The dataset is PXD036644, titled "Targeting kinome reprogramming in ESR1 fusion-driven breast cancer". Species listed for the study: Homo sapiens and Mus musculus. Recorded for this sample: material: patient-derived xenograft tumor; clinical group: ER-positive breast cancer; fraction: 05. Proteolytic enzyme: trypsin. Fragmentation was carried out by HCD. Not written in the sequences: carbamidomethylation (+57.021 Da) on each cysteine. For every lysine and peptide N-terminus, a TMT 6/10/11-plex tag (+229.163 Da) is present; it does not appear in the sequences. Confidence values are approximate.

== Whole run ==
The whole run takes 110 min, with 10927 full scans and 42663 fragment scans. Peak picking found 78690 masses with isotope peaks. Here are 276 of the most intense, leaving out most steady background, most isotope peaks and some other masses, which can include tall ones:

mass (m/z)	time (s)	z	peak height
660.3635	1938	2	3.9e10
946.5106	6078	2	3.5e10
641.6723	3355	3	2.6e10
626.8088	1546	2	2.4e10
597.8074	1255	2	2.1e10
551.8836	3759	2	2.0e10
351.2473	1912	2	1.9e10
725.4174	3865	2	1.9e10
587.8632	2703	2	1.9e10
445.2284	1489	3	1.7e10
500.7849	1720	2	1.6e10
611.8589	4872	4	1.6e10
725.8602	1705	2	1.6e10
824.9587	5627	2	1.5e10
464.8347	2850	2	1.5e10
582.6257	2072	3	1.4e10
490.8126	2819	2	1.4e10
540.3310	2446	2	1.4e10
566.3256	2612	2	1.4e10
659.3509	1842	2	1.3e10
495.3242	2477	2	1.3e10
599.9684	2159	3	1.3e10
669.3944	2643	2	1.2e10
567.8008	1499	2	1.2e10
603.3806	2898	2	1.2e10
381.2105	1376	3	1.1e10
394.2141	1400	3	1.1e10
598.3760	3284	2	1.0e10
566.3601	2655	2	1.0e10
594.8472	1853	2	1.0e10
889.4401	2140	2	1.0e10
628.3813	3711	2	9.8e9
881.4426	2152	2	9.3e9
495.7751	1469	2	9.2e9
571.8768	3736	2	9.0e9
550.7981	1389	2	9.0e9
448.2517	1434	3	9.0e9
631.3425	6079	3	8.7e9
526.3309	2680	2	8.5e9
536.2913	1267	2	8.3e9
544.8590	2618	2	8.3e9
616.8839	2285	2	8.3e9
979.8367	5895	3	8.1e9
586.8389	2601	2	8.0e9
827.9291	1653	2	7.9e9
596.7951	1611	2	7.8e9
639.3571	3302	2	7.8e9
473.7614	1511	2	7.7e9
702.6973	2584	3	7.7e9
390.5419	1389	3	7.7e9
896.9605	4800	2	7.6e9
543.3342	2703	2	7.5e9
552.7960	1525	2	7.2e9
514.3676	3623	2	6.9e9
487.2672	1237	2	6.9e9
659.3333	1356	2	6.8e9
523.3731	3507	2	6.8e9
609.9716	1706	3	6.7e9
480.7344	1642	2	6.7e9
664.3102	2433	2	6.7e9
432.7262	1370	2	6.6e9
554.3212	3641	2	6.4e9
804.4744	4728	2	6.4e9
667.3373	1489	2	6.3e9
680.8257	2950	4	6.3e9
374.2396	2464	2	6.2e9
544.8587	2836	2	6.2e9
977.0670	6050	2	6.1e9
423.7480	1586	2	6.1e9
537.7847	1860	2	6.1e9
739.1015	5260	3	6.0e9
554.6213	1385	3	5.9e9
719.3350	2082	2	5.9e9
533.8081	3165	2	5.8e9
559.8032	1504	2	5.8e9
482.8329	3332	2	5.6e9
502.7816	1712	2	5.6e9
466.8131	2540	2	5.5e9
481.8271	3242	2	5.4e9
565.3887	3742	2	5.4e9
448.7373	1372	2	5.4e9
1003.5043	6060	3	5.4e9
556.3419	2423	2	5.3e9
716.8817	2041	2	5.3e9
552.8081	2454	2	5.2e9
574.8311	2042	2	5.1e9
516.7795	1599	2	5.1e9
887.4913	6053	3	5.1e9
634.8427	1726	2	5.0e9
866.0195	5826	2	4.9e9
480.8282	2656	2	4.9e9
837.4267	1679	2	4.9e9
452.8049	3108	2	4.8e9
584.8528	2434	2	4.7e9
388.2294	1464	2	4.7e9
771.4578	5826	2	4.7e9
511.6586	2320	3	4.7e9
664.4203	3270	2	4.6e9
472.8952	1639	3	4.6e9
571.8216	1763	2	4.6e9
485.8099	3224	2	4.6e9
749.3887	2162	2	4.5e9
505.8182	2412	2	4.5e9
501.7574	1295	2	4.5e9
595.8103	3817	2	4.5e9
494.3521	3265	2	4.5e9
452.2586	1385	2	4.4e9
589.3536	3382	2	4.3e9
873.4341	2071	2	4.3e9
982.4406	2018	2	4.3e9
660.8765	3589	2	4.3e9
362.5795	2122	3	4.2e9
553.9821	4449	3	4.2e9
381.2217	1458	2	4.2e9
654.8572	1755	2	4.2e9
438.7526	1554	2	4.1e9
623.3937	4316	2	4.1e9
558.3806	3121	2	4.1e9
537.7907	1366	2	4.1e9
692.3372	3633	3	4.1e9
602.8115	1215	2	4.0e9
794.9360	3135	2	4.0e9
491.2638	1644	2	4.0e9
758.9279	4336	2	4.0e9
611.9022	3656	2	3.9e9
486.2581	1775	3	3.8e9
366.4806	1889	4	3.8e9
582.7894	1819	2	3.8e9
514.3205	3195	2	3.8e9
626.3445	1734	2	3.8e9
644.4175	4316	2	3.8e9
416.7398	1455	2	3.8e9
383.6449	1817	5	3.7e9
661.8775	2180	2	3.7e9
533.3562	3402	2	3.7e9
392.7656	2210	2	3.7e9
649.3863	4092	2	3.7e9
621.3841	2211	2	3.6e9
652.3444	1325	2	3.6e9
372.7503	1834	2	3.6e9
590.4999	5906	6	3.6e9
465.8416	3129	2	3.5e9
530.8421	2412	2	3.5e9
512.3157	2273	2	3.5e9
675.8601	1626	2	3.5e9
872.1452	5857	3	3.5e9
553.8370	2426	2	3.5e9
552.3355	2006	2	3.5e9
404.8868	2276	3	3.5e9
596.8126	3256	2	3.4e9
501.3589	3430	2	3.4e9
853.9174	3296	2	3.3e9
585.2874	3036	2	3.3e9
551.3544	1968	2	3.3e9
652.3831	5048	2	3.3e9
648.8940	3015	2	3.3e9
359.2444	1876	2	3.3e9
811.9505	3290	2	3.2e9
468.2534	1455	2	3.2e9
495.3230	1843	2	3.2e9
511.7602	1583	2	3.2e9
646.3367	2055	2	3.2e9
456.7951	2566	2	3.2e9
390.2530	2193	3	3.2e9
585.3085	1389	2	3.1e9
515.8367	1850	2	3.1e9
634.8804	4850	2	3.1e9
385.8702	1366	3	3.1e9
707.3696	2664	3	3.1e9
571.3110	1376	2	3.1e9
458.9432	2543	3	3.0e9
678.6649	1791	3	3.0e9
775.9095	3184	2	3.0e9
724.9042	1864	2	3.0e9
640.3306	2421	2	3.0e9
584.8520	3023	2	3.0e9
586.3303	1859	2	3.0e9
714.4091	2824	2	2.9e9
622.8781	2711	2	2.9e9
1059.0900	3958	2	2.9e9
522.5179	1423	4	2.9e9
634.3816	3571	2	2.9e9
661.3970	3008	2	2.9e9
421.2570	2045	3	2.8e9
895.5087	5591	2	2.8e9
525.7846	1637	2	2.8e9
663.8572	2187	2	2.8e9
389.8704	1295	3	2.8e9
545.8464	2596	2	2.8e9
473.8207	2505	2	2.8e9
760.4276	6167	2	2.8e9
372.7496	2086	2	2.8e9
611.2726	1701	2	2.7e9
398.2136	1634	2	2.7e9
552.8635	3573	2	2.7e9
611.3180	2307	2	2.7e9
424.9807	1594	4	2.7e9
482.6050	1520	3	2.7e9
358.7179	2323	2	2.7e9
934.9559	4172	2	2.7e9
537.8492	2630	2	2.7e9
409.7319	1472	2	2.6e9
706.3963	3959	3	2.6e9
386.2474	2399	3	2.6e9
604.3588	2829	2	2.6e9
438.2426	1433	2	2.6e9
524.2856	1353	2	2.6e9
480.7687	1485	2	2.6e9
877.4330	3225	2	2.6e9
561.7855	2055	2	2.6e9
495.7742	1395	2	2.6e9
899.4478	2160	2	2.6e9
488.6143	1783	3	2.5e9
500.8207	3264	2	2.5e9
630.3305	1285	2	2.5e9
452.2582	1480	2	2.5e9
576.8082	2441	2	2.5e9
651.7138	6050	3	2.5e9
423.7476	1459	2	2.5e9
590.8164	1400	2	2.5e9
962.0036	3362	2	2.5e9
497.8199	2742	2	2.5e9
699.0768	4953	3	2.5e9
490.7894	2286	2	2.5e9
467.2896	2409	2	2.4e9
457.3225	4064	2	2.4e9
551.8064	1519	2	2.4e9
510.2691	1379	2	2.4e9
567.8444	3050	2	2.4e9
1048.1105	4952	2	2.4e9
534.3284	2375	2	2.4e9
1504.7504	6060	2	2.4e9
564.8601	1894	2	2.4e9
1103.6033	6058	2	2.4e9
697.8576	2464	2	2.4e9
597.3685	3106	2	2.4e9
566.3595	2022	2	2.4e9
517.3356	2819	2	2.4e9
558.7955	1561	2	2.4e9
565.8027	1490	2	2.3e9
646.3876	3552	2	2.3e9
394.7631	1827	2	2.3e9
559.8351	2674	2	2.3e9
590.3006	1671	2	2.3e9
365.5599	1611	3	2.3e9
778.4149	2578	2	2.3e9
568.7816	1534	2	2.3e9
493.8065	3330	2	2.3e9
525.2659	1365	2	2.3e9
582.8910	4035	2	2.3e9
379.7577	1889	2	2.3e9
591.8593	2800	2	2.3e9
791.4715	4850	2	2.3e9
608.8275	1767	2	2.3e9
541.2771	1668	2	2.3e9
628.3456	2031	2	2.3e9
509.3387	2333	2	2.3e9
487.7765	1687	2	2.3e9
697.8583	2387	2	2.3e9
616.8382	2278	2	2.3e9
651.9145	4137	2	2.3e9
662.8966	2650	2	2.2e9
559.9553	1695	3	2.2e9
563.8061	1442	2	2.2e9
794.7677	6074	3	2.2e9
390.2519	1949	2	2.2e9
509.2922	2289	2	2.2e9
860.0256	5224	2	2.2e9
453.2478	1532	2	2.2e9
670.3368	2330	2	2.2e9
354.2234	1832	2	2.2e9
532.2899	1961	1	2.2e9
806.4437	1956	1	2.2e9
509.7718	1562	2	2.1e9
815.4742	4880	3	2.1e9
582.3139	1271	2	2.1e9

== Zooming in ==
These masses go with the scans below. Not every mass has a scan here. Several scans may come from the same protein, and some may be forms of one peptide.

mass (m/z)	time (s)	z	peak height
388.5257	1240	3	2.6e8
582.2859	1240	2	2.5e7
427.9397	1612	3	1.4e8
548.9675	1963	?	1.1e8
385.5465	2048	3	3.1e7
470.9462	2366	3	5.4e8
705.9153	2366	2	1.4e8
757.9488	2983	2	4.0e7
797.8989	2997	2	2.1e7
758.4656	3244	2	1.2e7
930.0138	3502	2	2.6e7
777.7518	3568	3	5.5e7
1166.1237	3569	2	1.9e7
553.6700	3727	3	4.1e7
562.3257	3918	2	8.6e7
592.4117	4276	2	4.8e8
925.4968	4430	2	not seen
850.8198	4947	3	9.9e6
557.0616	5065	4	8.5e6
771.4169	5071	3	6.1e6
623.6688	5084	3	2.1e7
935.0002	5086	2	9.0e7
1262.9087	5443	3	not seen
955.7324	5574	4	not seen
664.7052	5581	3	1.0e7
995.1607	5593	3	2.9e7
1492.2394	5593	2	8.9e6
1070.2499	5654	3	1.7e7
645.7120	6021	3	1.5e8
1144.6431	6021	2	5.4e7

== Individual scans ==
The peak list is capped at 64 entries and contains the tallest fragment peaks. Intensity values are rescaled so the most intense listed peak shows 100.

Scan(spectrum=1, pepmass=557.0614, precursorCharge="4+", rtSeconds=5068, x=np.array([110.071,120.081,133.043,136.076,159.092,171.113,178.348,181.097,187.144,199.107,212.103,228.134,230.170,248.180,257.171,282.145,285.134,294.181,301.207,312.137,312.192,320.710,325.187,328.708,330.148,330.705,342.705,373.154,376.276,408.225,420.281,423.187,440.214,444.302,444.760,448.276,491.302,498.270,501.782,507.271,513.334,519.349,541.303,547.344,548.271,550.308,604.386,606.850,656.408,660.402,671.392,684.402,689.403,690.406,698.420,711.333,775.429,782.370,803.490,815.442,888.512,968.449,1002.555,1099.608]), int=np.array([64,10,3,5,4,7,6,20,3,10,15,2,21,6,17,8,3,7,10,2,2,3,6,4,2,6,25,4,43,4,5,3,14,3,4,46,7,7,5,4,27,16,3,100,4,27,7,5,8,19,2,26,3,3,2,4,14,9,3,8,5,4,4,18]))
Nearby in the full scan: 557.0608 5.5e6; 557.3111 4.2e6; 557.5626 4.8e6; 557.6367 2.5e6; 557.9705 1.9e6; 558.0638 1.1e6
Best hit: AFVHMPTLPNLDFHK
Confidence: confident
From: DNA-binding protein RFX7 (RFX7, Q2KHR2)
Peak labels:
- 110.071: immonium H
- 120.081: immonium F
- 171.113: PT-CO internal
- 181.097: PT-H2O internal
- 199.107: PT internal
- 212.103: PN internal
- 228.134: NL internal
- 230.170: intact tag
- 257.171: y2++
- 285.134: FH internal
- 294.181: PTL-H2O internal
- 301.207: b1+
- 312.137: MPT-H2O internal
- 312.192: PTL internal
- 325.187: LPN internal
- 330.148: MPT internal
- 330.705: y3++
- 342.705: b4++
- 376.276: y1+
- 408.225: b5++
- 420.281: a2+
- 440.214: PNLD internal
- 444.760: y5++
- 448.276: b2+
- 498.270: b7-H2O++
- 501.782: y6++
- 507.271: b7++
- 513.334: y2+
- 519.349: a3+
- 541.303: y7-H2O++
- 547.344: b3+
- 550.308: y7++
- 606.850: y8++
- 656.408: a4+
- 660.402: y3+
- 684.402: b4+
- 775.429: y4+
- 815.442: b5+
- 888.512: y5+
- 1002.555: y6+
- 1099.608: y7+

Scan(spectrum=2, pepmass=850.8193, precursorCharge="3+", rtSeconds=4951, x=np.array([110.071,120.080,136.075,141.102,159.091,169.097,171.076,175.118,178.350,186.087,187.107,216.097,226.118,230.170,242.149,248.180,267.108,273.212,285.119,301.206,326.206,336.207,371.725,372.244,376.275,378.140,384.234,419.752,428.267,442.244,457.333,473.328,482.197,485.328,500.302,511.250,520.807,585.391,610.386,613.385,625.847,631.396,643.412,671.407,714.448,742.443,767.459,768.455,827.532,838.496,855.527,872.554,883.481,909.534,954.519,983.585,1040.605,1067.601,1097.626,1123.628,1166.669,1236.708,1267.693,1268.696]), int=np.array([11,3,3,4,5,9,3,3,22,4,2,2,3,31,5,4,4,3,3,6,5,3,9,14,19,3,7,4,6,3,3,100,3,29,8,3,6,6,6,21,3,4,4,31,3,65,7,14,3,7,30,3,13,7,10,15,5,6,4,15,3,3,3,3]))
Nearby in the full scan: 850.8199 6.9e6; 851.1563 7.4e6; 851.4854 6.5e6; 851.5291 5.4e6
Best hit: AALWALQGGTSVVIAN[Deamidated]GTHPK
Confidence: confident
From: Delta-1-pyrroline-5-carboxylate synthase (ALDH18A1, P54886)
Peak labels:
- 110.071: immonium H
- 159.091: immonium W
- 169.097: SV-H2O internal
- 186.087: QG internal
- 187.107: SV internal
- 216.097: GGT internal
- 230.170: intact tag
- 242.149: LQ internal
- 273.212: a1+
- 301.206: b1+
- 372.244: b2+
- 376.275: y1+
- 442.244: y6++
- 457.333: a3+
- 473.328: y2+
- 485.328: b3+
- 610.386: y3+
- 643.412: a4+
- 671.407: b4+
- 714.448: a5+
- 742.443: b5+
- 768.455: y5+
- 827.532: a6+
- 855.527: b6+
- 883.481: y6+
- 954.519: y7+
- 983.585: b7+
- 1040.605: b8+
- 1067.601: y8+
- 1097.626: b9+
- 1166.669: y9+
- 1267.693: b11-H2O+
- 1268.696: b11-H2O+ 13C

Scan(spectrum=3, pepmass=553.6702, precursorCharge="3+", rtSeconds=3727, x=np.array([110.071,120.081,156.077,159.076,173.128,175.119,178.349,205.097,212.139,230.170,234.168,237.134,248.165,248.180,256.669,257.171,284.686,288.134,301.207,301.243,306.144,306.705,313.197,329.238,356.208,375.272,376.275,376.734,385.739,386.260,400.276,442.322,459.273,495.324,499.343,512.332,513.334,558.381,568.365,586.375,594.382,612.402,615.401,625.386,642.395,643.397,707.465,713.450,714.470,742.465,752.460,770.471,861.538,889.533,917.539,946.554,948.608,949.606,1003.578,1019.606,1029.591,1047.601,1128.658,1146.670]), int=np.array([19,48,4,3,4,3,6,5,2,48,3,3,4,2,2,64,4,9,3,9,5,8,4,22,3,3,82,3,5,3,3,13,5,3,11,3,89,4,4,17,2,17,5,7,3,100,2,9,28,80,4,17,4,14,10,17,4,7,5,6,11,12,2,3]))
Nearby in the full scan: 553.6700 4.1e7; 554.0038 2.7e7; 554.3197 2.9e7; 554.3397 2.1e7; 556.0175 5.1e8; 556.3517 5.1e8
Best hit: VLGSGVFGTVHK
Confidence: confident
From: Receptor tyrosine-protein kinase erbB-3 (ERBB3, P21860)
Peak labels:
- 110.071: immonium H
- 120.081: immonium F
- 159.076: GT internal
- 205.097: FG internal
- 230.170: intact tag
- 237.134: VH internal
- 257.171: y2++
- 288.134: FGT-H2O internal
- 301.243: a1+
- 306.144: FGT internal
- 306.705: y3++
- 329.238: b1+
- 376.275: y1+
- 376.734: y5-H2O++
- 385.739: y5++
- 442.322: b2+
- 459.273: y6++
- 495.324: y2-H2O+
- 499.343: b3+
- 513.334: y2+
- 558.381: a4+
- 568.365: b4-H2O+
- 586.375: b4+
- 612.402: y3+
- 615.401: a5+
- 625.386: b5-H2O+
- 643.397: b5+
- 713.450: y4+
- 714.470: a6+
- 742.465: b6+
- 752.460: y5-H2O+
- 770.471: y5+
- 861.538: a7+
- 889.533: b7+
- 917.539: y6+
- 946.554: b8+
- 1019.606: a9+
- 1029.591: b9-H2O+
- 1047.601: b9+
- 1128.658: b10-H2O+
- 1146.670: b10+

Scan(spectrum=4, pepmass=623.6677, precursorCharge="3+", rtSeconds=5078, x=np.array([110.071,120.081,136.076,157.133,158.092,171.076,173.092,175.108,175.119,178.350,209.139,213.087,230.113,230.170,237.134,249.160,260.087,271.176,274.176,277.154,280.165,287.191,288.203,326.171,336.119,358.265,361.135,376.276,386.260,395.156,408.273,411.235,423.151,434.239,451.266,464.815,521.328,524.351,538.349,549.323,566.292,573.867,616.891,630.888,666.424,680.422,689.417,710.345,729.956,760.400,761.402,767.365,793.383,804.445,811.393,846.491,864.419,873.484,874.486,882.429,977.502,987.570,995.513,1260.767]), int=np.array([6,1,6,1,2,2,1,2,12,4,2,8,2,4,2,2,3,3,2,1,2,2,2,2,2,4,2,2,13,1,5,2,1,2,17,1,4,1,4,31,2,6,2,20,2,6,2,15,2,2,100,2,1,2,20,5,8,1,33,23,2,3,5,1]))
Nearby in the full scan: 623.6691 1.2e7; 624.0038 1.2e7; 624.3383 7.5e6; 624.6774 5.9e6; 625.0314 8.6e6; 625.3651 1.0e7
Best hit: GVYPDLLATSGDYLR
Confidence: confident
From: DDB1- and CUL4-associated factor 7 (DCAF7, P61962)
Peak labels:
- 136.076: immonium Y
- 158.092: y1-NH3+
- 173.092: AT internal
- 175.119: y1+
- 213.087: PD internal
- 230.170: intact tag
- 249.160: YL-CO internal
- 260.087: SGD internal
- 271.176: y2-NH3+
- 277.154: YL internal
- 287.191: b1+
- 288.203: y2+
- 326.171: PDL internal
- 336.119: GDY internal
- 358.265: a2+
- 361.135: TSGD internal
- 386.260: b2+
- 423.151: SGDY internal
- 434.239: y3-NH3+
- 451.266: y3+
- 521.328: a3+
- 549.323: b3+
- 566.292: y4+
- 710.345: y6+
- 761.402: b5+
- 793.383: y7-H2O+
- 811.393: y7+
- 846.491: a6+
- 864.419: y8-H2O+
- 874.486: b6+
- 882.429: y8+
- 977.502: y9-H2O+
- 987.570: b7+
- 995.513: y9+

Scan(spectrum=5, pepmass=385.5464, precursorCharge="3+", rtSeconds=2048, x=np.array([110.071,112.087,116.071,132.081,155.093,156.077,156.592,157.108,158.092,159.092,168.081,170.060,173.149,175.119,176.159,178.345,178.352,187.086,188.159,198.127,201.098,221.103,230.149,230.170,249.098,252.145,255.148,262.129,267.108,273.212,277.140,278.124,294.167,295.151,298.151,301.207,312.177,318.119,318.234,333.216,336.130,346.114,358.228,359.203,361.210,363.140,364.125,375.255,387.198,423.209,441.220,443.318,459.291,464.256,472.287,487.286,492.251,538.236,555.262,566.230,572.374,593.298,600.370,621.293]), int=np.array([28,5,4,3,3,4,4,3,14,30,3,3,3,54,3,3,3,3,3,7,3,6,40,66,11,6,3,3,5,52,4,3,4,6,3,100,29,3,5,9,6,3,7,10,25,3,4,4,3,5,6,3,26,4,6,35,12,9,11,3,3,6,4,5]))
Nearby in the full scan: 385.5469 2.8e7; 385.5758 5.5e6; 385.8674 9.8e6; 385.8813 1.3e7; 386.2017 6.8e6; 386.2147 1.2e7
Best hit: AWLNEHR
Confidence: fairly confident
From: Iroquois-class homeodomain protein IRX-5 (IRX5, P78411) (or a close relative)
Peak labels:
- 110.071: immonium H
- 112.087: immonium R-NH3
- 156.592: y2++
- 157.108: y1-H2O+
- 158.092: y1-NH3+
- 159.092: immonium W
- 175.119: y1+
- 230.170: intact tag
- 249.098: EH-H2O internal
- 267.108: EH internal
- 273.212: a1+
- 294.167: y2-H2O+
- 295.151: y2-NH3+
- 301.207: b1+
- 312.177: y2+
- 423.209: y3-H2O+
- 441.220: y3+
- 459.291: a2+
- 487.286: b2+
- 538.236: y4-NH3+
- 555.262: y4+
- 572.374: a3+
- 600.370: b3+

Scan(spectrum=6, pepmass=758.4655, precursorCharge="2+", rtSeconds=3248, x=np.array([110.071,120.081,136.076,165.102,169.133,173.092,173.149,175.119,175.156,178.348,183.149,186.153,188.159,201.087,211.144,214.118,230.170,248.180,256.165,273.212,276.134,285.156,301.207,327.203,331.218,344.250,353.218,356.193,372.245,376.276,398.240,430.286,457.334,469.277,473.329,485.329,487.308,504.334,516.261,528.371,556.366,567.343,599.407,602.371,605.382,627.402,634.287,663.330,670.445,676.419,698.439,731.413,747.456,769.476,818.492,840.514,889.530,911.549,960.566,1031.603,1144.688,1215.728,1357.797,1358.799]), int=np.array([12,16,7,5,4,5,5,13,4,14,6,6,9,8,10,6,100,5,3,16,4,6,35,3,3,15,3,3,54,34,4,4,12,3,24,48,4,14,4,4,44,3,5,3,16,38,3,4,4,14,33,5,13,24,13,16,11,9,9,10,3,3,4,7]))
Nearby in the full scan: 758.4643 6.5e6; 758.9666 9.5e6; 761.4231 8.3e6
Best hit: AALAAAAAATQK
Confidence: confident
From: Host cell factor 1 (HCFC1, P51610)
Peak labels:
- 173.092: AT internal
- 214.118: AAA internal
- 230.170: intact tag
- 256.165: ALA internal
- 273.212: a1+
- 285.156: AAAA internal
- 301.207: b1+
- 327.203: ALAA internal
- 344.250: a2+
- 372.245: b2+
- 376.276: y1+
- 457.334: a3+
- 485.329: b3+
- 487.308: y2-NH3+
- 504.334: y2+
- 528.371: a4+
- 556.366: b4+
- 599.407: a5+
- 605.382: y3+
- 627.402: b5+
- 670.445: a6+
- 676.419: y4+
- 698.439: b6+
- 747.456: y5+
- 769.476: b7+
- 818.492: y6+
- 840.514: b8+
- 889.530: y7+
- 911.549: b9+
- 960.566: y8+
- 1031.603: y9+
- 1144.688: y10+
- 1215.728: y11+

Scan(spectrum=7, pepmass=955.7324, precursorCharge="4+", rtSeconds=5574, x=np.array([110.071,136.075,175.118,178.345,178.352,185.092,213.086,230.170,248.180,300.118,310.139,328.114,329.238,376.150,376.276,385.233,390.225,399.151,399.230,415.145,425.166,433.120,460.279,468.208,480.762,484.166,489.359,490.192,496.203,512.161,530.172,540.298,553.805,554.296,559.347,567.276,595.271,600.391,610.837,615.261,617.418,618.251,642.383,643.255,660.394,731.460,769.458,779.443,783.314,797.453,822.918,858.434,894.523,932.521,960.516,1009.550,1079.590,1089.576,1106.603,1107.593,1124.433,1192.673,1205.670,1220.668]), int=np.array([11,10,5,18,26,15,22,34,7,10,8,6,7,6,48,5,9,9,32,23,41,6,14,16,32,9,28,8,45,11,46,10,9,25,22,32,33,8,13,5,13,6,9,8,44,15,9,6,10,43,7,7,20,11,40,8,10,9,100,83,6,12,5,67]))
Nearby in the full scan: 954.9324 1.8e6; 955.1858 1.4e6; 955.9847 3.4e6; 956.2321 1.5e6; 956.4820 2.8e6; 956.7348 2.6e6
Best hit: VMVTHYFLPPDDAVPSDDDLGTVPDYNQLK
Confidence: confident
From: Host cell factor 1 (HCFC1, P51610)
Peak labels:
- 110.071: immonium H
- 136.075: immonium Y
- 185.092: PS internal
- 213.086: PD internal
- 230.170: intact tag
- 300.118: PSD internal
- 310.139: PPD internal
- 328.114: PDD internal
- 329.238: b1+
- 376.150: PDY internal
- 376.276: y1+
- 390.225: b5-H2O++
- 399.151: PDDA internal
- 399.230: b5++
- 415.145: PSDD internal
- 425.166: PPDD internal
- 433.120: SDDD internal
- 460.279: b2+
- 480.762: b6++
- 489.359: y2+
- 490.192: PDYN internal
- 496.203: PPDDA internal
- 530.172: PSDDD internal
- 553.805: y7++
- 554.296: b7++
- 559.347: b3+
- 595.271: PPDDAV internal
- 600.391: y3-NH3+
- 610.837: b8++
- 617.418: y3+
- 618.251: PDYNQ internal
- 642.383: b4-H2O+
- 643.255: PSDDDL internal
- 660.394: b4+
- 731.460: y4+
- 769.458: a5+
- 779.443: b5-H2O+
- 797.453: b5+
- 822.918: b12++
- 858.434: b13++
- 894.523: y5+
- 932.521: a6+
- 960.516: b6+
- 1009.550: y6+
- 1079.590: a7+
- 1089.576: b7-H2O+
- 1106.603: y7+
- 1107.593: b7+
- 1192.673: a8+
- 1205.670: y8+
- 1220.668: b8+

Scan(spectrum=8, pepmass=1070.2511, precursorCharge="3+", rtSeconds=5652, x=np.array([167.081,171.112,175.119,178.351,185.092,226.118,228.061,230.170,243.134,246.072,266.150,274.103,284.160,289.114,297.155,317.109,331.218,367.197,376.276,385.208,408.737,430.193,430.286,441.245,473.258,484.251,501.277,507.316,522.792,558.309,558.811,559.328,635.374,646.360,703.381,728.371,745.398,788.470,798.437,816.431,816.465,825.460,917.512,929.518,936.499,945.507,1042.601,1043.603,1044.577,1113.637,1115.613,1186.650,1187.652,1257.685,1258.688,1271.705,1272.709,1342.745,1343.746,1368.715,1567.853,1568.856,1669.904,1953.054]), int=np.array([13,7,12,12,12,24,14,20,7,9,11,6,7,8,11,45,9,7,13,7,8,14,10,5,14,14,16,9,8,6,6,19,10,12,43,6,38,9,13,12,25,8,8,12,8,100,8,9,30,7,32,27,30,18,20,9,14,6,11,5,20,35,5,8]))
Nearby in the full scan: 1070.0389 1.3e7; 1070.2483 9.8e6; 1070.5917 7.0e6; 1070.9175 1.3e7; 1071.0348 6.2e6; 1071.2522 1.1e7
Best hit: TVESGLEVAAAPSVTPQAGTALLAPFPTQR
Confidence: confident
From: Host cell factor 1 (HCFC1, P51610)
Peak labels:
- 167.081: PS-H2O internal
- 171.112: GL internal
- 175.119: y1+
- 185.092: PS internal
- 226.118: PQ internal
- 230.170: intact tag
- 243.134: LE internal
- 266.150: PSV-H2O internal
- 274.103: ESG internal
- 284.160: PSV internal
- 297.155: PQA internal
- 331.218: b1+
- 385.208: PSVT internal
- 430.286: b2+
- 484.251: y4-NH3+
- 501.277: y4+
- 559.328: b3+
- 646.360: b4+
- 703.381: b5+
- 728.371: y6-NH3+
- 745.398: y6+
- 788.470: a6+
- 816.431: y7+
- 816.465: b6+
- 917.512: a7+
- 929.518: y8+
- 945.507: b7+
- 1042.601: y9+
- 1043.603: y9+ 13C
- 1044.577: b8+
- 1113.637: y10+
- 1115.613: b9+
- 1186.650: b10+
- 1187.652: b10+ 13C
- 1257.685: b11+
- 1258.688: b11+ 13C
- 1271.705: y12+
- 1272.709: y12+ 13C
- 1342.745: y13+
- 1567.853: y15+
- 1568.856: y15+ 13C

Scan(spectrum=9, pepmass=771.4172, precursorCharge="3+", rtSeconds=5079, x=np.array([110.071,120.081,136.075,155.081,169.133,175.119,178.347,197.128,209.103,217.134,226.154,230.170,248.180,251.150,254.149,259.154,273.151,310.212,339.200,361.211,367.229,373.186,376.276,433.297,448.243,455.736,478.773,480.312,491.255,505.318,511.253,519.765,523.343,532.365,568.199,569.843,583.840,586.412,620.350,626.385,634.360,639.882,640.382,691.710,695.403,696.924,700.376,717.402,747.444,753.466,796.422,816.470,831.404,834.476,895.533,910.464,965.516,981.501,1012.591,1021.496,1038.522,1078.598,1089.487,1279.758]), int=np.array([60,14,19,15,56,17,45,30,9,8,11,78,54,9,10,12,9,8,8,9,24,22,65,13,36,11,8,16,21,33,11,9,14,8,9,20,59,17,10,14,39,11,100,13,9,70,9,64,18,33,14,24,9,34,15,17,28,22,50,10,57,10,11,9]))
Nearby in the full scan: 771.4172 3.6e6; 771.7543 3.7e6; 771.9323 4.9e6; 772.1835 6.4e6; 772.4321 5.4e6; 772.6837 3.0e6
Best hit: MSPPPGNAGPVIMSIEEK
Confidence: tentative
Not ruled out: MSPPPGNAGPVIMSLEEK - tentative
The sequence fits with Ile and with Leu.
From: Polyadenylate-binding protein 2 (PABPN1, Q86U42) (or a close relative)
Peak labels under the best match:
- 230.170: intact tag
- 254.149: GPV internal
- 310.212: PVI internal
- 361.211: b1+
- 376.276: y1+
- 448.243: b2+
- 505.318: y2+
- 634.360: y3+
- 747.444: y4+
- 796.422: b6+
- 816.470: y5-H2O+
- 834.476: y5+
- 910.464: b7+
- 965.516: y6+
- 981.501: b8+
- 1021.496: b9-NH3+
- 1038.522: b9+
- 1078.598: y7+

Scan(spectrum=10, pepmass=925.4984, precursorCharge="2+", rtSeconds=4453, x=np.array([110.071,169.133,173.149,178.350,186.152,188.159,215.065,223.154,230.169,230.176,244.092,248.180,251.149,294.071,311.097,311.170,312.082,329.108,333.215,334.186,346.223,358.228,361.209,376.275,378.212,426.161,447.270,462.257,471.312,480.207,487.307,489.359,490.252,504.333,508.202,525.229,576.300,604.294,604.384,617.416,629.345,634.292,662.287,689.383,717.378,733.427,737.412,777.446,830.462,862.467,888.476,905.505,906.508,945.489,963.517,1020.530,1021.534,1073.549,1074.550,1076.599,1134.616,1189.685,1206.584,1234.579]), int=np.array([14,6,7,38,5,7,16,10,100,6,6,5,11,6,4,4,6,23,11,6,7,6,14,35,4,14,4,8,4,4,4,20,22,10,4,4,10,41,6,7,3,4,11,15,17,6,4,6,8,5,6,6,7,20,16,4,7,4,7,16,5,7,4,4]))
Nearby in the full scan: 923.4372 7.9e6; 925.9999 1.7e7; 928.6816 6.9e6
Best hit: MENIIDQCLQK
Confidence: confident
From: Anaphase-promoting complex subunit 4 (ANAPC4, Q9UJX5)
Peak labels:
- 230.169: intact tag
- 333.215: a1+
- 361.209: b1+
- 376.275: y1+
- 462.257: a2+
- 487.307: y2-NH3+
- 490.252: b2+
- 504.333: y2+
- 576.300: a3+
- 604.294: b3+
- 617.416: y3+
- 689.383: a4+
- 717.378: b4+
- 777.446: y4+
- 830.462: b5+
- 888.476: y5-NH3+
- 905.505: y5+
- 906.508: y5+ 13C
- 945.489: b6+
- 1020.530: y6+
- 1073.549: b7+

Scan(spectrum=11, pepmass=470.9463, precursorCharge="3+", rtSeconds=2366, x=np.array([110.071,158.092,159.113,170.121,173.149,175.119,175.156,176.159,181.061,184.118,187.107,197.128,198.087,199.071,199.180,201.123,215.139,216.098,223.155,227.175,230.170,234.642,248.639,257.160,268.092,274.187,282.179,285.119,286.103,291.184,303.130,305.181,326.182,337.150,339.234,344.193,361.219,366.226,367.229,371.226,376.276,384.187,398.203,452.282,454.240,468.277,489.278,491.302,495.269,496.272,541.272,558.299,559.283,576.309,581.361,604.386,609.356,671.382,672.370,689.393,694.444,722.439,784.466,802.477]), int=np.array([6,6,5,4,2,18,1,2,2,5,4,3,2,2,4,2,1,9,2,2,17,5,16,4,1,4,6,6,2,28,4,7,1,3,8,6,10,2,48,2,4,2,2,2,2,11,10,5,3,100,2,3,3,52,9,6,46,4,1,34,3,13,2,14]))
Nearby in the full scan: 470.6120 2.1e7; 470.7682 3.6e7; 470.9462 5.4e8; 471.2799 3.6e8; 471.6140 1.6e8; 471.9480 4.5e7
Best hit: HEILLSQSVR
Confidence: confident
From: Delta-1-pyrroline-5-carboxylate synthase (ALDH18A1, P54886)
Peak labels:
- 110.071: immonium H
- 158.092: y1-NH3+
- 159.113: SV-CO internal
- 175.119: y1+
- 184.118: b1++
- 187.107: SV internal
- 198.087: SQ-H2O internal
- 199.180: IL-CO internal
- 201.123: LS internal
- 216.098: SQ internal
- 227.175: IL internal
- 230.170: intact tag
- 248.639: b2++
- 257.160: y2-NH3+
- 274.187: y2+
- 285.119: SQS-H2O internal
- 303.130: SQS internal
- 305.181: b3++
- 339.234: a1+
- 344.193: y3-NH3+
- 361.219: y3+
- 367.229: b1+
- 468.277: a2+
- 489.278: y4+
- 496.272: b2+
- 558.299: y5-H2O+
- 559.283: y5-NH3+
- 576.309: y5+
- 581.361: a3+
- 609.356: b3+
- 671.382: y6-H2O+
- 672.370: y6-NH3+
- 689.393: y6+
- 694.444: a4+
- 722.439: b4+
- 784.466: y7-H2O+
- 802.477: y7+

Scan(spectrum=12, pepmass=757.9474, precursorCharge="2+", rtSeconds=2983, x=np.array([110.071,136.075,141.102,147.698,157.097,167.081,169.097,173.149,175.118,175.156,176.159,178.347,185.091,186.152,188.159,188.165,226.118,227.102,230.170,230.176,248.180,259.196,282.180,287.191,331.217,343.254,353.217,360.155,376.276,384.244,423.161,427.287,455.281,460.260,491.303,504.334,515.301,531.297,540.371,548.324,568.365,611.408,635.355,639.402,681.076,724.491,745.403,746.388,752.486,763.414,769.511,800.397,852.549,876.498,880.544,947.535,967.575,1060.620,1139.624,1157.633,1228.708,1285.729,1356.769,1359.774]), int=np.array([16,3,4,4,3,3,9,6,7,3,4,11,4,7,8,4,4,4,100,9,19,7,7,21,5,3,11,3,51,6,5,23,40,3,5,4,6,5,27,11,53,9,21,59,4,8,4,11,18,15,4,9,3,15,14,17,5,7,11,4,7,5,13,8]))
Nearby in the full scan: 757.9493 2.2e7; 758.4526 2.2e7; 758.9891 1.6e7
Best hit: GPALAIQSGDK
Confidence: confident
From: RNA-binding protein 14 (Rbm14, Q8C2Q3, Mus musculus)
Peak labels:
- 141.102: PA-CO internal
- 169.097: PA internal
- 230.170: intact tag
- 259.196: a1+
- 282.180: PAL internal
- 287.191: b1+
- 353.217: PALA internal
- 376.276: y1+
- 384.244: b2+
- 427.287: a3+
- 455.281: b3+
- 491.303: y2+
- 531.297: y3-NH3+
- 540.371: a4+
- 548.324: y3+
- 568.365: b4+
- 611.408: a5+
- 635.355: y4+
- 639.402: b5+
- 724.491: a6+
- 745.403: y5-H2O+
- 746.388: y5-NH3+
- 752.486: b6+
- 763.414: y5+
- 852.549: a7+
- 876.498: y6+
- 880.544: b7+
- 947.535: y7+
- 967.575: b8+
- 1060.620: y8+
- 1139.624: b10+
- 1228.708: y10+

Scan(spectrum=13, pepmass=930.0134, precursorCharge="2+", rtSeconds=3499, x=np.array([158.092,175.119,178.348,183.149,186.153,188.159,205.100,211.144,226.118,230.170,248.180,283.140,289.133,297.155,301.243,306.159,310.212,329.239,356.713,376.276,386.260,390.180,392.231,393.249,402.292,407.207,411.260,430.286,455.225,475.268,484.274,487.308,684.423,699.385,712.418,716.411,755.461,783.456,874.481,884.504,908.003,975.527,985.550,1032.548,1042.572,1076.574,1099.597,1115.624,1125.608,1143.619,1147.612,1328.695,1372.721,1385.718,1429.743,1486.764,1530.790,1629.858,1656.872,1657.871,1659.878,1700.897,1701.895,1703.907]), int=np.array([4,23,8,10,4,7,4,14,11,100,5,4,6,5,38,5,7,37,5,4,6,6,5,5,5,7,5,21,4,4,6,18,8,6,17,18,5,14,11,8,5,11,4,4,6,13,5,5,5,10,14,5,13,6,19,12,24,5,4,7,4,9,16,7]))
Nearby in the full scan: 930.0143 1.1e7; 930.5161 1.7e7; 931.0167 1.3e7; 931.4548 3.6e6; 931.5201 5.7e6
Best hit: VTGPQATTGTPLVTMR
Confidence: confident
From: Host cell factor 1 (HCFC1, P51610)
Peak labels:
- 158.092: y1-NH3+
- 175.119: y1+
- 183.149: PL-CO internal
- 211.144: PL internal
- 226.118: PQ internal
- 230.170: intact tag
- 283.140: GPQ internal
- 289.133: y2-NH3+
- 297.155: PQA internal
- 301.243: a1+
- 306.159: y2+
- 310.212: PLV internal
- 329.239: b1+
- 390.180: y3-NH3+
- 402.292: a2+
- 407.207: y3+
- 411.260: TPLV internal
- 430.286: b2+
- 487.308: b3+
- 684.423: a5+
- 699.385: y6-NH3+
- 712.418: b5+
- 716.411: y6+
- 755.461: a6+
- 783.456: b6+
- 874.481: y8+
- 884.504: b7+
- 975.527: y9+
- 985.550: b8+
- 1042.572: b9+
- 1076.574: y10+
- 1115.624: a10+
- 1125.608: b10-H2O+
- 1143.619: b10+
- 1147.612: y11+
- 1372.721: y13+
- 1429.743: y14+
- 1530.790: y15+

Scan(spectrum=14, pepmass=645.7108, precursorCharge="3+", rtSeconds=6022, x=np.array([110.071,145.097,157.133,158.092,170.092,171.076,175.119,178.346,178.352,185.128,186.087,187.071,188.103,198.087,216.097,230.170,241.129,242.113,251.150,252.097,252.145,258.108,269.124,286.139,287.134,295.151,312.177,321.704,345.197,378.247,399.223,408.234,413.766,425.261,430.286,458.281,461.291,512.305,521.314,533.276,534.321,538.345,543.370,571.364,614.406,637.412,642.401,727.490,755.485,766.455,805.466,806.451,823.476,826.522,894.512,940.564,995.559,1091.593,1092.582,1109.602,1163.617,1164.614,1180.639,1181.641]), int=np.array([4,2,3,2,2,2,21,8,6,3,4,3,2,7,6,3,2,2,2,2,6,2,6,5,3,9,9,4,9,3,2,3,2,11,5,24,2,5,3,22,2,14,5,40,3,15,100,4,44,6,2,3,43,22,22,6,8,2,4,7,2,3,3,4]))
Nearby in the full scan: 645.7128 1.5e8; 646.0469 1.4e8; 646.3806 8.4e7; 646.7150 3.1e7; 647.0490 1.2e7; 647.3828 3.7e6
Best hit: DLIALANTAGEVLLHR
Confidence: confident
From: Anaphase-promoting complex subunit 4 (ANAPC4, Q9UJX5)
Peak labels:
- 110.071: immonium H
- 157.133: IA-CO internal
- 158.092: y1-NH3+
- 175.119: y1+
- 185.128: IA internal
- 186.087: AN internal
- 187.071: GE internal
- 188.103: NT-CO internal
- 198.087: NT-H2O internal
- 216.097: NT internal
- 230.170: intact tag
- 251.150: LH internal
- 258.108: AGE internal
- 269.124: ANT-H2O internal
- 286.139: GEV internal
- 287.134: ANT internal
- 295.151: y2-NH3+
- 312.177: y2+
- 345.197: b1+
- 399.223: GEVL internal
- 408.234: y3-NH3+
- 425.261: y3+
- 430.286: a2+
- 458.281: b2+
- 521.314: y4-NH3+
- 538.345: y4+
- 543.370: a3+
- 571.364: b3+
- 614.406: a4+
- 637.412: y5+
- 642.401: b4+
- 727.490: a5+
- 755.485: b5+
- 766.455: y6+
- 805.466: y7-H2O+
- 806.451: y7-NH3+
- 823.476: y7+
- 826.522: b6+
- 894.512: y8+
- 940.564: b7+
- 995.559: y9+
- 1091.593: y10-H2O+
- 1092.582: y10-NH3+
- 1109.602: y10+
- 1163.617: y11-NH3+
- 1180.639: y11+
- 1181.641: y11+ 13C

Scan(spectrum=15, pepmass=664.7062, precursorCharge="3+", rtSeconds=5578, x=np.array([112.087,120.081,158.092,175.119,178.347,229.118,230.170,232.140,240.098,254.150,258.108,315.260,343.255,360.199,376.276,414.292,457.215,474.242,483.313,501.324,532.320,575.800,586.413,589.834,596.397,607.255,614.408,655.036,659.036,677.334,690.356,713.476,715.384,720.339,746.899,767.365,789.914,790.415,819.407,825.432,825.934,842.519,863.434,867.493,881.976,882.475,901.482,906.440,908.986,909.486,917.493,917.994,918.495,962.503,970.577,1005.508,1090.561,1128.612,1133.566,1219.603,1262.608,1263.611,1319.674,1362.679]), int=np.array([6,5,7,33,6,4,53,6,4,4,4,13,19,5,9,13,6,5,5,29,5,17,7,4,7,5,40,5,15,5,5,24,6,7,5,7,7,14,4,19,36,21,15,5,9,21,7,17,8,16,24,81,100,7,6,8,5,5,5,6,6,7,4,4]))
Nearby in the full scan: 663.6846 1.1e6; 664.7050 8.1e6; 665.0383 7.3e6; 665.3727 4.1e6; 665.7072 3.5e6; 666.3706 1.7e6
Best hit: unassigned

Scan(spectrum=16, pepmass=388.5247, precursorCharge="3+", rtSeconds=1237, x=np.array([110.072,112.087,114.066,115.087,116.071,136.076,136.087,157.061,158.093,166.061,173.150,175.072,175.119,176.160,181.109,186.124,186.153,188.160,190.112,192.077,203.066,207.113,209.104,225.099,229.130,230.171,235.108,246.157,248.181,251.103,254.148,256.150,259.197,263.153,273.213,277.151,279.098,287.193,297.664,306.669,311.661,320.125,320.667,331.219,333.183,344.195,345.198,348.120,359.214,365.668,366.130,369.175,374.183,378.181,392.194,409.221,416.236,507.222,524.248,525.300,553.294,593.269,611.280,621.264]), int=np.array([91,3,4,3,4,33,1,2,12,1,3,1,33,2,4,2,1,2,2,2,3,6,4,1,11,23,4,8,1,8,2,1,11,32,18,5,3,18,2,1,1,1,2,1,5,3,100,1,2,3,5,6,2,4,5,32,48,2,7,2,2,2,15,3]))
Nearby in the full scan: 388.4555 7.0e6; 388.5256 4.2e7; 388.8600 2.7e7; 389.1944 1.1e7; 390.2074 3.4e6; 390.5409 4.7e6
Best hit: DAHSDYAR
Confidence: confident
From: RNA-binding protein 14 (Rbm14, Q8C2Q3, Mus musculus)
Peak labels:
- 110.072: immonium H
- 112.087: immonium R-NH3
- 136.076: immonium Y
- 158.093: y1-NH3+
- 175.072: SD-CO internal
- 175.119: y1+
- 181.109: AH-CO internal
- 203.066: SD internal
- 207.113: YA-CO internal
- 209.104: AH internal
- 225.099: HS internal
- 229.130: y2-NH3+
- 230.171: intact tag
- 235.108: YA internal
- 246.157: y2+
- 251.103: DY-CO internal
- 277.151: b3++
- 279.098: DY internal
- 311.661: b4-H2O++
- 320.667: b4++
- 345.198: b1+
- 348.120: SDY-H2O internal
- 365.668: y6-H2O++
- 366.130: SDY internal
- 369.175: b5-H2O++
- 378.181: b5++
- 392.194: y3-NH3+
- 409.221: y3+
- 416.236: b2+
- 507.222: y4-NH3+
- 524.248: y4+
- 525.300: a3+
- 553.294: b3+
- 593.269: y5-H2O+
- 611.280: y5+

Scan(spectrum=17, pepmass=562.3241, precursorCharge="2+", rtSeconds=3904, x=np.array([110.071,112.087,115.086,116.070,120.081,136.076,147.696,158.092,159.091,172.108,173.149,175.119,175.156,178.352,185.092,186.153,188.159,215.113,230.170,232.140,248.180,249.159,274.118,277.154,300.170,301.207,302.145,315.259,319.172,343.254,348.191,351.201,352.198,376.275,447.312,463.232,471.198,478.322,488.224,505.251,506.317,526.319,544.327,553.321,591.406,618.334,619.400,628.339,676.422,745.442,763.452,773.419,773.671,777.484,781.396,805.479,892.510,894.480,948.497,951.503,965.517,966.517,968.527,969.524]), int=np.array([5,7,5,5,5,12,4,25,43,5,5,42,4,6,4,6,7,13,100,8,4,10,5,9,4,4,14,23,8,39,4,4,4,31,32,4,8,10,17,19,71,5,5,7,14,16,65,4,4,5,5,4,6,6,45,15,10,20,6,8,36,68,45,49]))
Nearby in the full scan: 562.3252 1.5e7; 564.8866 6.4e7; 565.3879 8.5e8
Best hit: LYIWSGR
Confidence: confident
From: Host cell factor 1 (HCFC1, P51610)
Peak labels:
- 112.087: immonium R-NH3
- 136.076: immonium Y
- 158.092: y1-NH3+
- 159.091: immonium W
- 175.119: y1+
- 215.113: y2-NH3+
- 230.170: intact tag
- 232.140: y2+
- 249.159: YI-CO internal
- 274.118: WS internal
- 277.154: YI internal
- 300.170: IW internal
- 302.145: y3-NH3+
- 315.259: a1+
- 319.172: y3+
- 343.254: b1+
- 463.232: YIW internal
- 478.322: a2+
- 488.224: y4-NH3+
- 505.251: y4+
- 506.317: b2+
- 553.321: parent-H2O++
- 591.406: a3+
- 618.334: y5+
- 619.400: b3+
- 777.484: a4+
- 781.396: y6+
- 805.479: b4+
- 892.510: b5+

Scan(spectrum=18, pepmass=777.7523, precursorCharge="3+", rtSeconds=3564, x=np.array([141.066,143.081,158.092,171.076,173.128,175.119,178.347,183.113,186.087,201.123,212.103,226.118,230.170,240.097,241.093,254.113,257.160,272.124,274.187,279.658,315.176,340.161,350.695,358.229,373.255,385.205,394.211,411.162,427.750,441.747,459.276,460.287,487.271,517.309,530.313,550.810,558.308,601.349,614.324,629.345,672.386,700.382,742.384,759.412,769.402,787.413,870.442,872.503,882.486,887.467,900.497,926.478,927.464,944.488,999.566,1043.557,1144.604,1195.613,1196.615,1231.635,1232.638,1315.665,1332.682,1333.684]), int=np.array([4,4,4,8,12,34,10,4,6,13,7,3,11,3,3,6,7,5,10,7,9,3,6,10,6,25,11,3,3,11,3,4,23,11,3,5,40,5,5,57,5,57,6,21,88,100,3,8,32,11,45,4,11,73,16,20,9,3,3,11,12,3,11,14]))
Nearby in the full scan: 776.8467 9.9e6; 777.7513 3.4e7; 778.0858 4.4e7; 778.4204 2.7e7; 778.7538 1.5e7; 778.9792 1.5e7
Best hit: QEAAASLVTSTVGQQNGSVVR
Confidence: confident
From: Host cell factor 1 (HCFC1, P51610)
Peak labels:
- 143.081: AA internal
- 158.092: y1-NH3+
- 173.128: SL-CO internal
- 175.119: y1+
- 183.113: SL-H2O internal
- 186.087: GQ internal
- 201.123: SL internal
- 230.170: intact tag
- 254.113: EAA-H2O internal
- 257.160: y2-NH3+
- 272.124: EAA internal
- 274.187: y2+
- 358.229: b1+
- 373.255: y3+
- 459.276: a2+
- 460.287: y4+
- 487.271: b2+
- 517.309: y5+
- 530.313: a3+
- 558.308: b3+
- 601.349: a4+
- 614.324: y6-NH3+
- 629.345: b4+
- 672.386: a5+
- 700.382: b5+
- 742.384: y7-NH3+
- 759.412: y7+
- 769.402: b6-H2O+
- 787.413: b6+
- 870.442: y8-NH3+
- 872.503: a7+
- 882.486: b7-H2O+
- 887.467: y8+
- 900.497: b7+
- 926.478: y9-H2O+
- 927.464: y9-NH3+
- 944.488: y9+
- 999.566: b8+
- 1043.557: y10+
- 1144.604: y11+
- 1231.635: y12+
- 1232.638: y12+ 13C
- 1315.665: y13-NH3+
- 1332.682: y13+
- 1333.684: y13+ 13C

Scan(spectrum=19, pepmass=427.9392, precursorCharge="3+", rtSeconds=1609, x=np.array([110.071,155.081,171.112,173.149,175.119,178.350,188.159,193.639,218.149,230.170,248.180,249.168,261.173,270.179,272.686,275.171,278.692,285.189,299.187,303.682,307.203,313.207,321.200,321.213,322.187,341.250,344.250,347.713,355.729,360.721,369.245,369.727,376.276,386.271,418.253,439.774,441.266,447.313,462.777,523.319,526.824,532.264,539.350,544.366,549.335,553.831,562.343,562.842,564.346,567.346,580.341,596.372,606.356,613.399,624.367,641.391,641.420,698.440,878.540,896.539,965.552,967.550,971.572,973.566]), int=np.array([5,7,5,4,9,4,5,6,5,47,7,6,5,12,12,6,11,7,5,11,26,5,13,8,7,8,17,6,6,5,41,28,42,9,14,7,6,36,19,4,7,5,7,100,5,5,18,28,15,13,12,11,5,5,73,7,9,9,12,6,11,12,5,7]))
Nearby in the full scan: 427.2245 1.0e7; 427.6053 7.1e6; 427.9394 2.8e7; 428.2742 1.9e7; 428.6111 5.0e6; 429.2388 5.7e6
Best hit: RPTGPPAK
Confidence: confident
From: Allograft inflammatory factor 1 (Aif1, O70200, Mus musculus)
Peak labels:
- 155.081: GP internal
- 193.639: b1++
- 230.170: intact tag
- 272.686: y3++
- 321.200: b4++
- 321.213: y4++
- 360.721: b5-H2O++
- 369.727: b5++
- 376.276: y1+
- 386.271: b1+
- 418.253: b6++
- 447.313: y2+
- 544.366: y3+
- 567.346: b3-NH3+
- 613.399: a4+
- 624.367: b4-NH3+
- 641.391: b4+
- 641.420: y4+
- 698.440: y5+
- 896.539: y7+

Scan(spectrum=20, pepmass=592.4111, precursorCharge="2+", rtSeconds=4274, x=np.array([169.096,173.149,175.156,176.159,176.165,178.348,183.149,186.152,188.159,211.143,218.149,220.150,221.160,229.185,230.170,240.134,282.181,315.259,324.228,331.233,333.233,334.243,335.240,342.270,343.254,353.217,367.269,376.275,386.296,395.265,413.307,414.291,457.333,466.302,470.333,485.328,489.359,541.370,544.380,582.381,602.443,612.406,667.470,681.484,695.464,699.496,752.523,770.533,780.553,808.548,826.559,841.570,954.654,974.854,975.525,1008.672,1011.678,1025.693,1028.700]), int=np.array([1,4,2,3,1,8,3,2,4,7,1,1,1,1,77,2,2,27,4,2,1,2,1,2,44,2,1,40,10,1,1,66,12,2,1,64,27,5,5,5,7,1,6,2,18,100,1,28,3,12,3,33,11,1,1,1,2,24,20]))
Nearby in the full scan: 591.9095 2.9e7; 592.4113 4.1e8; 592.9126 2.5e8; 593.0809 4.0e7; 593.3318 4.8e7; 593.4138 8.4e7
Best hit: LAAPLLK
Confidence: confident
From: Delta-1-pyrroline-5-carboxylate synthase (ALDH18A1, P54886)
Peak labels:
- 169.096: AP internal
- 183.149: PL-CO internal
- 211.143: PL internal
- 230.170: intact tag
- 240.134: AAP internal
- 282.181: APL internal
- 315.259: a1+
- 324.228: PLL internal
- 343.254: b1+
- 353.217: AAPL internal
- 376.275: y1+
- 386.296: a2+
- 395.265: APLL internal
- 414.291: b2+
- 457.333: a3+
- 485.328: b3+
- 489.359: y2+
- 582.381: b4+
- 602.443: y3+
- 667.470: a5+
- 681.484: y4-H2O+
- 695.464: b5+
- 699.496: y4+
- 770.533: y5+
- 780.553: a6+
- 808.548: b6+
- 841.570: y6+

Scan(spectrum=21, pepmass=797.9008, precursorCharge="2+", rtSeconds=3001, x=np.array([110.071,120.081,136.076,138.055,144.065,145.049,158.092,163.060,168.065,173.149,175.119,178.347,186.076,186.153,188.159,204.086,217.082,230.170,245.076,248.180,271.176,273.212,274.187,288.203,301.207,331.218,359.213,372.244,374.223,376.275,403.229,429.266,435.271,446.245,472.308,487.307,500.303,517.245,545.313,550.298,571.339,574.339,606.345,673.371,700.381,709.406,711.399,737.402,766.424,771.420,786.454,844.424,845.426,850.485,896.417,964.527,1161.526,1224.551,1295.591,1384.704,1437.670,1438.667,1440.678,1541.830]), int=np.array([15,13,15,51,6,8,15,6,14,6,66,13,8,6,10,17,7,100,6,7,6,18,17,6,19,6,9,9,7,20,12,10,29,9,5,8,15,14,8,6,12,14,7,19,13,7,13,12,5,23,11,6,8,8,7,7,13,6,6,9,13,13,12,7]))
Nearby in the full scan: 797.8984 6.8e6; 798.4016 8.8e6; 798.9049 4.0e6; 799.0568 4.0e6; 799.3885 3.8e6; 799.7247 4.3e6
Best hit: AAGAAESEEDFLR
Confidence: confident
From: Tubulin polyglutamylase complex subunit 1 (TPGS1, Q6ZTW0)
Peak labels:
- 120.081: immonium F
- 158.092: y1-NH3+
- 175.119: y1+
- 230.170: intact tag
- 271.176: y2-NH3+
- 273.212: a1+
- 288.203: y2+
- 301.207: b1+
- 372.244: b2+
- 429.266: b3+
- 435.271: y3+
- 472.308: a4+
- 500.303: b4+
- 550.298: y4+
- 571.339: b5+
- 700.381: b6+

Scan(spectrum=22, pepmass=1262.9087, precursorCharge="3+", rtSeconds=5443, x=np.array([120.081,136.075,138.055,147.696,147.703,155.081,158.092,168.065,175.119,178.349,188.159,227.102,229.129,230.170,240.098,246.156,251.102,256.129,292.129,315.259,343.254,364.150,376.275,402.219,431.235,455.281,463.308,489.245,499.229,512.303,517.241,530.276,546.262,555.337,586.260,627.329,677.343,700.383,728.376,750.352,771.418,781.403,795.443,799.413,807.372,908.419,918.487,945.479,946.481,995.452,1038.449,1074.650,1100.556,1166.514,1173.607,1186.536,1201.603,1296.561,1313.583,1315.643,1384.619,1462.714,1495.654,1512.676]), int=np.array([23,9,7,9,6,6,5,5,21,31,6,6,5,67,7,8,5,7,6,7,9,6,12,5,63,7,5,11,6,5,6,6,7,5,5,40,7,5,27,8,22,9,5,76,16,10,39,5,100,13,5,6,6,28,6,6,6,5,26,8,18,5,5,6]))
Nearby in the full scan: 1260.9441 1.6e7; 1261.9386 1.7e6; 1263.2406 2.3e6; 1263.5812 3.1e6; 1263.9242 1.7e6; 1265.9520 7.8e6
Best hit: PGAGDTAFPGTGGFSATFDYQQAFGNSTGGFDGQAR
Confidence: confident
From: RNA-binding protein 14 (Rbm14, Q8C2Q3, Mus musculus)
Peak labels:
- 120.081: immonium F
- 136.075: immonium Y
- 155.081: PG internal
- 158.092: y1-NH3+
- 175.119: y1+
- 229.129: y2-NH3+
- 230.170: intact tag
- 246.156: y2+
- 256.129: PGT internal
- 292.129: YQ internal
- 364.150: TFD internal
- 431.235: y4+
- 455.281: b3+
- 512.303: b4+
- 517.241: PGTGGF internal
- 546.262: y5+
- 627.329: b5+
- 700.383: a6+
- 728.376: b6+
- 750.352: y7+
- 771.418: a7+
- 781.403: b7-H2O+
- 799.413: b7+
- 807.372: y8+
- 908.419: y9+
- 918.487: a8+
- 946.481: b8+
- 995.452: y10+
- 1100.556: b10+
- 1166.514: y12+
- 1173.607: a11+
- 1201.603: b11+
- 1296.561: y13-NH3+
- 1313.583: y13+
- 1315.643: b13+
- 1384.619: y14+
- 1462.714: b14+
- 1495.654: y15-NH3+
- 1512.676: y15+

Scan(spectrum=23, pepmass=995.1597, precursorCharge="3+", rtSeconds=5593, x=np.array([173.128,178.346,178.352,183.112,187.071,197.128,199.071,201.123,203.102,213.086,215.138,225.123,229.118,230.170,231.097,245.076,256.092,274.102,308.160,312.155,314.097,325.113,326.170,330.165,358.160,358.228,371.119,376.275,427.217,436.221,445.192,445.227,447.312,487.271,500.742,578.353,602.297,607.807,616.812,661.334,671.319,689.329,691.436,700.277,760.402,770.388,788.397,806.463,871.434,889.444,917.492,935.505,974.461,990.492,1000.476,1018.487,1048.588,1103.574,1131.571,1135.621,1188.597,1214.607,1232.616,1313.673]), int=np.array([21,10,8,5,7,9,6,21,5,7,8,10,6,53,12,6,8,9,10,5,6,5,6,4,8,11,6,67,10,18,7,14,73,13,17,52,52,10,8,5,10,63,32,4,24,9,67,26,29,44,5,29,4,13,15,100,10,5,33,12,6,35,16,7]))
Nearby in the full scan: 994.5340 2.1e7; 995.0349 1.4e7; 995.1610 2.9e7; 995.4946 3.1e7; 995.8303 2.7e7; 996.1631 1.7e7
Best hit: QEDSVTELTVEDSGESLEDLMAK
Confidence: confident
From: Ubiquitin-like modifier-activating enzyme 5 (UBA5, Q9GZZ9)
Peak labels:
- 173.128: VT-CO internal
- 183.112: VT-H2O internal
- 187.071: GE internal
- 197.128: LT-H2O internal
- 201.123: VT internal
- 203.102: TE-CO internal
- 213.086: TE-H2O internal
- 215.138: LT internal
- 229.118: VE internal
- 230.170: intact tag
- 231.097: TE internal
- 245.076: ED internal
- 256.092: SGE-H2O internal
- 274.102: SGE internal
- 312.155: VTE-H2O internal
- 330.165: VTE internal
- 358.160: LED internal
- 358.228: b1+
- 376.275: y1+
- 445.192: TVED internal
- 445.227: TELT internal
- 447.312: y2+
- 487.271: b2+
- 578.353: y3+
- 602.297: b3+
- 661.334: a4+
- 671.319: b4-H2O+
- 689.329: b4+
- 691.436: y4+
- 760.402: a5+
- 770.388: b5-H2O+
- 788.397: b5+
- 806.463: y5+
- 871.434: b6-H2O+
- 889.444: b6+
- 917.492: y6-H2O+
- 935.505: y6+
- 990.492: a7+
- 1000.476: b7-H2O+
- 1018.487: b7+
- 1048.588: y7+
- 1103.574: a8+
- 1131.571: b8+
- 1135.621: y8+
- 1214.607: b9-H2O+
- 1232.616: b9+
- 1313.673: b10-H2O+

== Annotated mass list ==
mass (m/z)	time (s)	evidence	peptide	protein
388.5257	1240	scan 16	DAHSDYAR	Rbm14
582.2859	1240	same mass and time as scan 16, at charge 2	DAHSDYAR	Rbm14
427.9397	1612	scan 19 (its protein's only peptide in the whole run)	RPTGPPAK	Aif1 (rests on one peptide)
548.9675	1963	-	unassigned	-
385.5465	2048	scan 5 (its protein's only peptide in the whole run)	AWLNEHR	IRX5 (or a close relative) (rests on one peptide)
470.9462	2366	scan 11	HEILLSQSVR	ALDH18A1
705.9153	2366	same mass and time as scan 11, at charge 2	HEILLSQSVR	ALDH18A1
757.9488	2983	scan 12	GPALAIQSGDK	Rbm14
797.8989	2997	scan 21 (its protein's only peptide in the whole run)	AAGAAESEEDFLR	TPGS1 (rests on one peptide)
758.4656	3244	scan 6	AALAAAAAATQK	HCFC1
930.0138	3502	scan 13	VTGPQATTGTPLVTMR	HCFC1
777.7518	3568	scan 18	QEAAASLVTSTVGQQNGSVVR	HCFC1
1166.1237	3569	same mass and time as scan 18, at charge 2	QEAAASLVTSTVGQQNGSVVR	HCFC1
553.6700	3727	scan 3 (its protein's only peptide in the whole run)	VLGSGVFGTVHK	ERBB3 (rests on one peptide)
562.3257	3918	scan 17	LYIWSGR	HCFC1
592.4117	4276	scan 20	LAAPLLK	ALDH18A1
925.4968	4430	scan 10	MENIIDQCLQK	ANAPC4
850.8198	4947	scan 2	AALWALQGGTSVVIAN[Deamidated]GTHPK	ALDH18A1
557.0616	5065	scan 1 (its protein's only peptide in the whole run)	AFVHMPTLPNLDFHK	RFX7 (rests on one peptide)
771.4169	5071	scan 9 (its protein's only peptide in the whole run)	MSPPPGNAGPVIMSIEEK (I or L uncertain)	PABPN1 (or a close relative) (rests on one peptide)
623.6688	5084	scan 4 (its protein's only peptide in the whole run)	GVYPDLLATSGDYLR	DCAF7 (rests on one peptide)
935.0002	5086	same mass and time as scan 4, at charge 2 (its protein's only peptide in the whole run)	GVYPDLLATSGDYLR	DCAF7 (rests on one peptide)
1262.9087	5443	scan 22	PGAGDTAFPGTGGFSATFDYQQAFGNSTGGFDGQAR	Rbm14
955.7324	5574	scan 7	VMVTHYFLPPDDAVPSDDDLGTVPDYNQLK	HCFC1
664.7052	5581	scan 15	unassigned	-
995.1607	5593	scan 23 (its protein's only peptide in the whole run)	QEDSVTELTVEDSGESLEDLMAK	UBA5 (rests on one peptide)
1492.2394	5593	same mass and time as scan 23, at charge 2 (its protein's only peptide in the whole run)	QEDSVTELTVEDSGESLEDLMAK	UBA5 (rests on one peptide)
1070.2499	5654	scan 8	TVESGLEVAAAPSVTPQAGTALLAPFPTQR	HCFC1
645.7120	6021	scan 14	DLIALANTAGEVLLHR	ANAPC4
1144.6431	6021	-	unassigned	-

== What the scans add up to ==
- Scans 2, 11 and 20: 3 peptides of Delta-1-pyrroline-5-carboxylate synthase (ALDH18A1, P54886). These scans cover residues 129-138, 314-334 and 418-424 of its 795 residues.
- Scans 6, 7, 8, 13, 17 and 18: 6 peptides of Host cell factor 1 (HCFC1, P51610). These scans cover residues 334-340, 489-504, 547-558, 1053-1073, 1386-1415 and 1823-1852 of its 2035 residues.
- Scans 10 and 14: 2 peptides of Anaphase-promoting complex subunit 4 (ANAPC4, Q9UJX5). These scans cover residues 33-48 and 529-539 of its 808 residues.
- Scans 12, 16 and 22: 3 peptides of RNA-binding protein 14 (Rbm14, Q8C2Q3, Mus musculus). These scans cover residues 154-164, 168-203 and 640-647 of its 669 residues.